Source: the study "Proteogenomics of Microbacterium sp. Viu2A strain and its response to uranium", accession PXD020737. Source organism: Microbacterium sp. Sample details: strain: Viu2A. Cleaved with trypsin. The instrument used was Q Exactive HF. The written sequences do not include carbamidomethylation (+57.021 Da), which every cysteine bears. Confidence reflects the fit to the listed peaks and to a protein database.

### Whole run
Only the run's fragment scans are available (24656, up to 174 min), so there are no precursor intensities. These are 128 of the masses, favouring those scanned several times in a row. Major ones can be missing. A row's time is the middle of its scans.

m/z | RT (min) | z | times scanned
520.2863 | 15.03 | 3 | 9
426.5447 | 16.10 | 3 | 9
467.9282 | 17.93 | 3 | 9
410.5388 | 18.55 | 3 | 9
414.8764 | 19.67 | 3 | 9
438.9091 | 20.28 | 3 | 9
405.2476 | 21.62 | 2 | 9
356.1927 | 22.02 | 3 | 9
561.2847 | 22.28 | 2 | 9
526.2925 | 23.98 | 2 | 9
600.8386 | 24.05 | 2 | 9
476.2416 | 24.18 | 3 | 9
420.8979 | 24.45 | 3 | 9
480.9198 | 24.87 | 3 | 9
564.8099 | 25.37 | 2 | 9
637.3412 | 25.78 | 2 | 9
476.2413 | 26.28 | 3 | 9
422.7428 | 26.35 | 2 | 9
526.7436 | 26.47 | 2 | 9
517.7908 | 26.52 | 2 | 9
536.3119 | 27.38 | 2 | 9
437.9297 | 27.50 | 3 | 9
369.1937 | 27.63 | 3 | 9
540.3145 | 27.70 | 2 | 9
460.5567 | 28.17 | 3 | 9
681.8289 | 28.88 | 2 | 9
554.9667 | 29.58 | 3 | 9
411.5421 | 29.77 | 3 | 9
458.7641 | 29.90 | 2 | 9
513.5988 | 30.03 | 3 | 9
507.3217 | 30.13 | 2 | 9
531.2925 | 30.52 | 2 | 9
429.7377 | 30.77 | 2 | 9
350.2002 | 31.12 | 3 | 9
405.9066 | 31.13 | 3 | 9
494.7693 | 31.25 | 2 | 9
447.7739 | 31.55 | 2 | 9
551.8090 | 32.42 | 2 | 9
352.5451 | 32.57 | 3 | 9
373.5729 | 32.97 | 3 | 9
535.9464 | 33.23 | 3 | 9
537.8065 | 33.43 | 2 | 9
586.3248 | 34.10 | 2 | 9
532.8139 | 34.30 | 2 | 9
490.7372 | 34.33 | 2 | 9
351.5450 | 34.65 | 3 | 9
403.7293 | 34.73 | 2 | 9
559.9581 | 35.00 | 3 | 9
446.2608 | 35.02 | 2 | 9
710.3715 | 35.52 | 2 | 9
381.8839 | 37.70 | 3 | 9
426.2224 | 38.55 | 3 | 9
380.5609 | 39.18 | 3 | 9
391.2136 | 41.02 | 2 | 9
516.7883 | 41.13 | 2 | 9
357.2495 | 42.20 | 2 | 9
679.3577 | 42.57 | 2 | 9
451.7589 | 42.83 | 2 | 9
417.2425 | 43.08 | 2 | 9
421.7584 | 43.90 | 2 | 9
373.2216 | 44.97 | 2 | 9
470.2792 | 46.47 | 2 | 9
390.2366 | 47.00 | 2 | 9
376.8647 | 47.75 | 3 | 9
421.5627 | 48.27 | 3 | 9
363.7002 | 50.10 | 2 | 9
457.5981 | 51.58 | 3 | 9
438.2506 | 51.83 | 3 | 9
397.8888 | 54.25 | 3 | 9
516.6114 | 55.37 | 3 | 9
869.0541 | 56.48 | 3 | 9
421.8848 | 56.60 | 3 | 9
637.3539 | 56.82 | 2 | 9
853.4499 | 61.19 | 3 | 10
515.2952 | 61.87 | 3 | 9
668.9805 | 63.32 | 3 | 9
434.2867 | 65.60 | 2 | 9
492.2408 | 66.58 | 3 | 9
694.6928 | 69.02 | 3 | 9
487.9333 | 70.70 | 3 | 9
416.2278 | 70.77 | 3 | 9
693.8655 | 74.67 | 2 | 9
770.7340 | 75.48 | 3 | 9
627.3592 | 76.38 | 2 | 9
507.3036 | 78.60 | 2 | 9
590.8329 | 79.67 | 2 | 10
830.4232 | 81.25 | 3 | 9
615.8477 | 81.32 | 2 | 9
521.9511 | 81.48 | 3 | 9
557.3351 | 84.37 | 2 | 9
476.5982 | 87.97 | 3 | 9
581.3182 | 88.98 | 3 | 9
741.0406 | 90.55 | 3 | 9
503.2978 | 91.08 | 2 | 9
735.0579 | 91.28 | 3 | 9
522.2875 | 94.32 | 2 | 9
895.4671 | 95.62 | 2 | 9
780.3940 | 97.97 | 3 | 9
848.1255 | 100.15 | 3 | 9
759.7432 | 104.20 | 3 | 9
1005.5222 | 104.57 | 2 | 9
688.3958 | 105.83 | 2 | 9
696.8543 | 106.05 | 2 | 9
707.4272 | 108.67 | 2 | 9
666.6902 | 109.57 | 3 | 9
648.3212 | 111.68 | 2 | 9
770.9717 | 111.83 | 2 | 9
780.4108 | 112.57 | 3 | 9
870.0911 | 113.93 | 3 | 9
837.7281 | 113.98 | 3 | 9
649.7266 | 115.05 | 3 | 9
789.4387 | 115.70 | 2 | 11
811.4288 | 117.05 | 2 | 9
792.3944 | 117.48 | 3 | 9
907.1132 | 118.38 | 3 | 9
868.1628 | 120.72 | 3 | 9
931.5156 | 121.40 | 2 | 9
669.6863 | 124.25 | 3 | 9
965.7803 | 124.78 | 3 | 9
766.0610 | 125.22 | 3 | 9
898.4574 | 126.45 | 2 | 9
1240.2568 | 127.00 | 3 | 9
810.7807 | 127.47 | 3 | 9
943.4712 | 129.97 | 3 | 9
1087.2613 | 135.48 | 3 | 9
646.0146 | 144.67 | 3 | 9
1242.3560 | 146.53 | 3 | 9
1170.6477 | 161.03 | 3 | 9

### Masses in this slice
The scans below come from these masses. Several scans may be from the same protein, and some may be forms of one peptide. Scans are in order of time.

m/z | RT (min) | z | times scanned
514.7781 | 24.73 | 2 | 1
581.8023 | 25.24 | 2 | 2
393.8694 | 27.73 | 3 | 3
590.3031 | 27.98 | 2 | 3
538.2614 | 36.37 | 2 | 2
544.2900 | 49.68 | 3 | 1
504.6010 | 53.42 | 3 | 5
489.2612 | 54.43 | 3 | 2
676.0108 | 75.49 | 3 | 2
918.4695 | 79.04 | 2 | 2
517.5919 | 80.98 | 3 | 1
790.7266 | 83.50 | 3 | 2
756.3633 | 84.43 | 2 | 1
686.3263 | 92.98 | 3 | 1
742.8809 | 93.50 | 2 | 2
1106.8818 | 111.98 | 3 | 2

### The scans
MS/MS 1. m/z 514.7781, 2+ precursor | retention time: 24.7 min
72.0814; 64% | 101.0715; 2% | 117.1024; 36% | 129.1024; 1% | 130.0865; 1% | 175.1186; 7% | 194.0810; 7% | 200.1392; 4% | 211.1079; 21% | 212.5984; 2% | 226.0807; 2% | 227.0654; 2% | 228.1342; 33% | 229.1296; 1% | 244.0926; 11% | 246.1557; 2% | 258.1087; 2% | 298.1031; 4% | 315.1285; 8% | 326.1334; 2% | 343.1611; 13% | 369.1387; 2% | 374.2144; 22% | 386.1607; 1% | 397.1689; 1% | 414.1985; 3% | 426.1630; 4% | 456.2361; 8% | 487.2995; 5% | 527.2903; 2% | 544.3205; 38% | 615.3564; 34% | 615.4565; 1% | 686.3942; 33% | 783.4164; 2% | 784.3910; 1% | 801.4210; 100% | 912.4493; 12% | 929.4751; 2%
Interpreted peaks: 72.0814 V immonium, 101.0715 Q immonium, 175.1186 y1, 200.1392 a2, 211.1079 b2-NH3, 228.1342 b2, 229.1296 y2-NH3, 244.0926 int QD, 246.1557 y2, 258.1087 int DAA, 315.1285 int QDA, 326.1334 b3-NH3, 343.1611 b3, 374.2144 y4, 397.1689 b4-NH3, 414.1985 b4, 456.2361 y10-H2O++, 487.2995 y5, 527.2903 y6-NH3, 544.3205 y6, 615.3564 y7, 686.3942 y8, 783.4164 y9-H2O, 784.3910 y9-NH3, 801.4210 y9, 912.4493 y10-NH3, 929.4751 y10
Hits: {"VQDAAGIGAAR": "secure, 99%"}
Protein: 3-hydroxybenzoate 4-monooxygenase (F6W70_14600, A0AAD3ZYF2, Microbacterium maritypicum)

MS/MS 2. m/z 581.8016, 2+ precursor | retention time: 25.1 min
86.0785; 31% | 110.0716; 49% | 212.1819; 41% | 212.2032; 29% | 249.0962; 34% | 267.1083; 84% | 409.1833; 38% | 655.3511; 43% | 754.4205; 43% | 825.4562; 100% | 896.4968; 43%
Interpreted peaks: 110.0716 H immonium, 249.0962 b2-H2O, 267.1083 b2, 409.1833 b4, 655.3511 y7, 754.4205 y8, 825.4562 y9, 896.4968 y10
Hits: {"[Acetyl]-SHAAVGAPGTPR": "probable, 90%"}
Protein: Transport permease protein (F6W70_05845, A0A4Y4B4N5, Microbacterium maritypicum)

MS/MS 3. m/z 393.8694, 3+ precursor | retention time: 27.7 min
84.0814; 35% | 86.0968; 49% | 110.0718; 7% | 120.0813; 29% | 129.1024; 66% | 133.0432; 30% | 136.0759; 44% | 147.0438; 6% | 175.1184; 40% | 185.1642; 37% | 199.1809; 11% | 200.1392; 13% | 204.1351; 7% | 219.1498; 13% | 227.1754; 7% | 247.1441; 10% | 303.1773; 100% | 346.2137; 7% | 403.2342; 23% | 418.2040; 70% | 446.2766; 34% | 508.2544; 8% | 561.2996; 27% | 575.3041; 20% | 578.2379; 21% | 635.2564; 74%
Interpreted peaks: 84.0814 K-NH3 immonium, 120.0813 F immonium, 133.0432 C(cam) immonium, 175.1184 y1, 200.1392 b2, 219.1498 int FV-CO, 247.1441 int FV, 303.1773 y3, 346.2137 int FVV, 403.2342 int FVVG, 418.2040 y4, 446.2766 b4, 578.2379 y5, 635.2564 y6
Hits: {"AKFVVGCDGAR": "secure, 99%"}
Protein: 3-hydroxybenzoate 4-monooxygenase (F6W70_14600, A0AAD3ZYF2, Microbacterium maritypicum)

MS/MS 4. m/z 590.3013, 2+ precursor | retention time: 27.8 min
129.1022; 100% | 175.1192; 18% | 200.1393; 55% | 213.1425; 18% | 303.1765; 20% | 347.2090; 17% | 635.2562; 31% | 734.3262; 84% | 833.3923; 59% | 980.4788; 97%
Same neutral mass as scan 3, at another charge and at about the same time. Recurring here: that scan's b2, y1, y3 and y6.
Interpreted peaks: 175.1192 y1, 200.1393 b2, 303.1765 y3, 347.2090 b3, 635.2562 y6, 734.3262 y7, 833.3923 y8
Hits: {"AKFVVGCDGAR": "secure, 99%"}
Protein: 3-hydroxybenzoate 4-monooxygenase (F6W70_14600, A0AAD3ZYF2, Microbacterium maritypicum)

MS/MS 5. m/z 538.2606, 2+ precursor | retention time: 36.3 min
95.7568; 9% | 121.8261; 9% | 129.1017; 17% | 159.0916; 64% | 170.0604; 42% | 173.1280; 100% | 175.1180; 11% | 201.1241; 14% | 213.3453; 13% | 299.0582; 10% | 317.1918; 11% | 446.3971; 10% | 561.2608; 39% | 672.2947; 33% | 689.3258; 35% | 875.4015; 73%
Interpreted peaks: 159.0916 W immonium, 173.1280 a2, 175.1180 y1, 201.1241 b2, 317.1918 y3, 561.2608 y5, 672.2947 y6-NH3, 689.3258 y6, 875.4015 y7
Hits: {"TVWQEDAAR": "secure, 99%"}
Protein: Acetylornithine transaminase (F6W70_15670, A0AAD3X1Z7, Microbacterium maritypicum)

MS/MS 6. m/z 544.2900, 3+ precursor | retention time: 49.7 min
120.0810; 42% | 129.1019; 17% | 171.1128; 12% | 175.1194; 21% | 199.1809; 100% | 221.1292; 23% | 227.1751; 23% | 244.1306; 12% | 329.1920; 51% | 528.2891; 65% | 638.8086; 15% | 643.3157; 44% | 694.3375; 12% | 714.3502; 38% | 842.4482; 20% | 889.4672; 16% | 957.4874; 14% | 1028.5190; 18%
Interpreted peaks: 120.0810 F immonium, 175.1194 y1, 199.1809 a2, 227.1751 b2, 244.1306 int DK, 329.1920 y3, 528.2891 y5, 638.8086 y12++, 643.3157 y6, 694.3375 y13-NH3++, 714.3502 y7, 842.4482 y8, 957.4874 y9, 1028.5190 y10
Hits: {"LLQTFADKADQAPGR": "secure, 99%"}
Protein: Ribosome small subunit-dependent GTPase A (rsgA, A0ACD4B227, Microbacterium maritypicum)

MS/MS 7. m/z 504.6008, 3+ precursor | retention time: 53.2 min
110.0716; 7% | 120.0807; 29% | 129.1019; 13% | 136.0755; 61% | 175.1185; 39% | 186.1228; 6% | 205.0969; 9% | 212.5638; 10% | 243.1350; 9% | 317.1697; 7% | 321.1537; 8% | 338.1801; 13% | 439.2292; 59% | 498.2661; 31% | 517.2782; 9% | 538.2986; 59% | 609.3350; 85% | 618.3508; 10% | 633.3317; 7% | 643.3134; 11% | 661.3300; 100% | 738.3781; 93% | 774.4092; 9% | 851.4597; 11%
Interpreted peaks: 136.0755 Y immonium, 175.1185 y1, 186.1228 int GK, 243.1350 int IE, 321.1537 y2-NH3, 338.1801 y2, 439.2292 y3, 498.2661 b6, 538.2986 y4, 609.3350 y5, 633.3317 a7, 643.3134 b7-H2O, 661.3300 b7, 738.3781 y6, 774.4092 b8, 851.4597 y7
Hits: {"SGKGPAYIEAVTYR": "secure, 99%"}
Protein: Pyruvate dehydrogenase E1 component alpha subunit (MLI01_08530, A0A4Y4B2K8, Microbacterium maritypicum)

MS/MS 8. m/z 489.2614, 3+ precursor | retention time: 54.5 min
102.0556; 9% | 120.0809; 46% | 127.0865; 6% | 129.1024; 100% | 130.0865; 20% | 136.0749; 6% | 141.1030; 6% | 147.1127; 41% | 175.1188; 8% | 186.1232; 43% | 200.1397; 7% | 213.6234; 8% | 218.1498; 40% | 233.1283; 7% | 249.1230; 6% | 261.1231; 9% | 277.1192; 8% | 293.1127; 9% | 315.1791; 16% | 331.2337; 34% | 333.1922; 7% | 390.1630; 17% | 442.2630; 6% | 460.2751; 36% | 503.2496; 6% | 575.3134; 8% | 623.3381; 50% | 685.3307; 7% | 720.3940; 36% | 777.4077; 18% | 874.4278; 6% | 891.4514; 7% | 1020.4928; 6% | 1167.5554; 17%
Interpreted peaks: 102.0556 E immonium, 120.0809 F immonium, 129.1024 y1-H2O, 130.0865 y1-NH3, 136.0749 Y immonium, 141.1030 b3-H2O++, 147.1127 y1, 186.1232 int GK, 200.1397 y2-H2O, 218.1498 y2, 233.1283 int PY-CO, 249.1230 int FE-CO, 261.1231 int PY, 277.1192 int FE, 293.1127 int YE, 331.2337 y3, 333.1922 int GKF, 390.1630 int PYE, 442.2630 y4-H2O, 460.2751 y4, 503.2496 int PYEL, 575.3134 b5, 623.3381 y5, 720.3940 y6, 777.4077 y7, 874.4278 y8-NH3, 891.4514 y8, 1020.4928 y9, 1167.5554 y10
Hits: {"LGKFENGPYELAK": "secure, 99%"}
Protein: Pyruvate kinase (pyk, A0AAD4A091, Microbacterium maritypicum)

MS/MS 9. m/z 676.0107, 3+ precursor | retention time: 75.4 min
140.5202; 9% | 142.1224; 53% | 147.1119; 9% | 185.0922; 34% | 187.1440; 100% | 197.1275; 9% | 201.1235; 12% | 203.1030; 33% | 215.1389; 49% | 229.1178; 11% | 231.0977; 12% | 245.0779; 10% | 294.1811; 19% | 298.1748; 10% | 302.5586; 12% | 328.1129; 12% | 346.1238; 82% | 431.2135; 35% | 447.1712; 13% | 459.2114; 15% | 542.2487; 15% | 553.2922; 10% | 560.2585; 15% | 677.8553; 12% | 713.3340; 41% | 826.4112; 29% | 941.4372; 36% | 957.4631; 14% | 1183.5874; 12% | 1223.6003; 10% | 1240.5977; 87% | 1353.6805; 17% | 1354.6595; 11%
Interpreted peaks: 147.1119 y1, 185.0922 int TT-H2O, 187.1440 a2, 197.1275 b2-H2O, 201.1235 int DI-CO, 203.1030 int TT, 215.1389 b2, 229.1178 int DI, 231.0977 int TE, 245.0779 int ED, 294.1811 y2, 298.1748 b3-H2O, 328.1129 int TED-H2O, 346.1238 int TED, 447.1712 int TTED, 459.2114 int TEDI, 542.2487 b5-H2O, 553.2922 y5, 560.2585 b5, 713.3340 y6, 826.4112 y7, 941.4372 y8, 1183.5874 y10, 1240.5977 y11, 1353.6805 y12
Hits: {"ITTEDIIGNKDICGTTFK": "secure, 99%"}
Protein: Pyruvate kinase (pyk, A0AAD4A091, Microbacterium maritypicum)

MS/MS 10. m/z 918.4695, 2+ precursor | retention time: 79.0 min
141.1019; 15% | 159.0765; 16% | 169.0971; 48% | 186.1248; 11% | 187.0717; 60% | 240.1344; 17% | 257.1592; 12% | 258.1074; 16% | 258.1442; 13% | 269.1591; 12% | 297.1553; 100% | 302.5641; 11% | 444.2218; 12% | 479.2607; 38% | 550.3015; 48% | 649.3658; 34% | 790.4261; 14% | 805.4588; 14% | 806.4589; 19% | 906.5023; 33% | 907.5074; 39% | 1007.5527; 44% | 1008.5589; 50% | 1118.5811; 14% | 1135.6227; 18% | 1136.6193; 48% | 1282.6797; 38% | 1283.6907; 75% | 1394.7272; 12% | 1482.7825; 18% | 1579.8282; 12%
Interpreted peaks: 141.1019 int AP-CO, 159.0765 a2, 169.0971 int AP, 187.0717 b2, 240.1344 int AAP, 257.1592 y2-H2O, 258.1074 b3, 258.1442 y2-NH3, 297.1553 int PAQ, 444.2218 int PAQF, 479.2607 y4, 550.3015 y5, 649.3658 y6, 805.4588 y8, 906.5023 y9, 1007.5527 y10, 1008.5589 y10 13C, 1118.5811 y11-NH3, 1135.6227 y11, 1282.6797 y12
Hits: {"DAAPAQFQTTGVVAGFQK": "secure, 99%"}
Protein: Peptidyl-prolyl cis-trans isomerase (F6W70_06600, A0AAD3X4C4, Microbacterium maritypicum)

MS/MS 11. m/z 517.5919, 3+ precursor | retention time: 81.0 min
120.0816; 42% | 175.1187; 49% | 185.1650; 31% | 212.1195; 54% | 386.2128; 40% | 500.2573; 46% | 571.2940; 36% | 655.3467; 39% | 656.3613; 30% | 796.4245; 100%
Interpreted peaks: 120.0816 F immonium, 175.1187 y1, 185.1650 a2, 386.2128 y4, 500.2573 y5, 571.2940 y6
Hits: {"VLDYFAEAAANGPGR": "probable, 90%"}
Protein: 3-hydroxybenzoate 4-monooxygenase (F6W70_14600, A0AAD3ZYF2, Microbacterium maritypicum)

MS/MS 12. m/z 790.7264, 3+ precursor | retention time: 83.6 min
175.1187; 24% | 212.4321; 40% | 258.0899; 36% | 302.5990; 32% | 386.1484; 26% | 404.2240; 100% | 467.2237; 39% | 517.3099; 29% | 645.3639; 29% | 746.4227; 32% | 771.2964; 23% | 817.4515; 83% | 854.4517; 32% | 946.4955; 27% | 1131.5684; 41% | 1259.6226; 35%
Interpreted peaks: 175.1187 y1, 258.0899 int PC, 386.1484 int PCQ, 404.2240 y4, 467.2237 b5-NH3, 517.3099 y5, 645.3639 y6, 746.4227 y7, 817.4515 y8, 854.4517 b8, 946.4955 y9, 1131.5684 y11, 1259.6226 y12
Hits: {"QGQLGLWAPCQGQEATQIGTAR": "probable, 90%"}
Protein: Pyruvate dehydrogenase E1 component alpha subunit (MLI01_08530, A0A4Y4B2K8, Microbacterium maritypicum)

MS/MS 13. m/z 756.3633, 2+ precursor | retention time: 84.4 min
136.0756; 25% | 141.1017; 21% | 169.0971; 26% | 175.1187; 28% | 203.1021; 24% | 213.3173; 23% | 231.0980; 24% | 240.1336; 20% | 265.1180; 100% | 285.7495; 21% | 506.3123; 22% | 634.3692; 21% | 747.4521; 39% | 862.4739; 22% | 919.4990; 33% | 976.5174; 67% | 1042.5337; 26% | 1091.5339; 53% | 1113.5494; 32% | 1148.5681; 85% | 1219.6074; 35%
Interpreted peaks: no assignments
Hits: no peptide assigned

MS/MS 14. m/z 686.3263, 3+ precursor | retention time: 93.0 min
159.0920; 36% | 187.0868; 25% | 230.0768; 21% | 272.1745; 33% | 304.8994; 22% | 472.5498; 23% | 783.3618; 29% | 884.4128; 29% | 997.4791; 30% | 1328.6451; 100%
Interpreted peaks: 159.0920 W immonium, 230.0768 int GGD, 272.1745 a2, 783.3618 y6, 884.4128 y7, 997.4791 y8, 1328.6451 y11
Hits: {"LWGGDEAPSFITWGHNNR": "uncertain, 60%", "none of these": "uncertain, 40%"}
Protein: Type I glutamate--ammonia ligase (glnA, A0ACD4BAU1, Microbacterium maritypicum), if the peptide is right

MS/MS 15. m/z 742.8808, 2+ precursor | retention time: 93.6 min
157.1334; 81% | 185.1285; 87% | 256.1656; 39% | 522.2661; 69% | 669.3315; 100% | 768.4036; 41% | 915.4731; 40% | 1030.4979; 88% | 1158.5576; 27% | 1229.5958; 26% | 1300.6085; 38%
Interpreted peaks: 157.1334 a2, 185.1285 b2, 256.1656 b3, 522.2661 y4, 669.3315 y5, 768.4036 y6, 915.4731 y7, 1030.4979 y8, 1158.5576 y9, 1229.5958 y10
Hits: {"AIAAQDFVFPSYR": "secure, 99%"}
Protein: Pyruvate dehydrogenase E1 component alpha subunit (MLI01_08530, A0A4Y4B2K8, Microbacterium maritypicum)

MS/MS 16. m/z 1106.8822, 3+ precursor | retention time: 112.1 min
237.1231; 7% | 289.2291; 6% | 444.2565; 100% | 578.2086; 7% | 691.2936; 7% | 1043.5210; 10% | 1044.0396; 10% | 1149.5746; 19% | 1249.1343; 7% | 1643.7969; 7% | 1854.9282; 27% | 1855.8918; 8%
Interpreted peaks: 237.1231 a2, 444.2565 y4, 578.2086 b5-H2O, 691.2936 b6-H2O, 1043.5210 y18++, 1149.5746 y20++, 1249.1343 y22++
Hits: {"TYESDLLAQPDPTTFQTLPWRGEIDPTAR": "uncertain, 60%", "none of these": "uncertain, 40%"}
Protein: Type I glutamate--ammonia ligase (glnA, A0ACD4BAU1, Microbacterium maritypicum), if the peptide is right

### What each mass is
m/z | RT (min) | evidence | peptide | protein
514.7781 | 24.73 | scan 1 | VQDAAGIGAAR | 3-hydroxybenzoate 4-monooxygenase (A0AAD3ZYF2)
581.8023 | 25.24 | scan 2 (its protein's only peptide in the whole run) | [Acetyl]-SHAAVGAPGTPR | Transport permease protein (A0A4Y4B4N5) (rests on one peptide)
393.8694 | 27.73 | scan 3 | AKFVVGCDGAR | 3-hydroxybenzoate 4-monooxygenase (A0AAD3ZYF2)
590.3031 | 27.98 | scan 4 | AKFVVGCDGAR | 3-hydroxybenzoate 4-monooxygenase (A0AAD3ZYF2)
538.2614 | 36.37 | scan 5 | TVWQEDAAR | Acetylornithine transaminase (A0AAD3X1Z7)
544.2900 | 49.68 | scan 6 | LLQTFADKADQAPGR | rsgA
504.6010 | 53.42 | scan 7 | SGKGPAYIEAVTYR | Pyruvate dehydrogenase E1 component alpha subunit (A0A4Y4B2K8)
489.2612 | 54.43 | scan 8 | LGKFENGPYELAK | pyk
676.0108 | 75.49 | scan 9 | ITTEDIIGNKDICGTTFK | pyk
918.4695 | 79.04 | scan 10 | DAAPAQFQTTGVVAGFQK | Peptidyl-prolyl cis-trans isomerase (A0AAD3X4C4)
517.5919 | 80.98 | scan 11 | VLDYFAEAAANGPGR | 3-hydroxybenzoate 4-monooxygenase (A0AAD3ZYF2)
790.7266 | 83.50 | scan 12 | QGQLGLWAPCQGQEATQIGTAR | Pyruvate dehydrogenase E1 component alpha subunit (A0A4Y4B2K8)
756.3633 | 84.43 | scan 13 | unknown | -
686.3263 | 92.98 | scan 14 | LWGGDEAPSFITWGHNNR (uncertain) | glnA, if the peptide is right
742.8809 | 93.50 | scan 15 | AIAAQDFVFPSYR | Pyruvate dehydrogenase E1 component alpha subunit (A0A4Y4B2K8)
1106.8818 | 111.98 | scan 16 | TYESDLLAQPDPTTFQTLPWRGEIDPTAR (uncertain) | glnA, if the peptide is right

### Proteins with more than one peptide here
- Scans 1, 3, 4 and 11: 3 peptides of 3-hydroxybenzoate 4-monooxygenase (F6W70_14600, A0AAD3ZYF2, Microbacterium maritypicum). These scans cover residues 15-25, 143-157 and 199-209 of its 623 residues.
- Scans 7, 12 and 15: 3 peptides of Pyruvate dehydrogenase E1 component alpha subunit (MLI01_08530, A0A4Y4B2K8, Microbacterium maritypicum). These scans cover residues 69-103 and 253-266 of its 373 residues.
- Scans 8 and 9: 2 peptides of Pyruvate kinase (pyk, A0AAD4A091, Microbacterium maritypicum). These scans cover residues 74-86 and 92-109 of its 482 residues.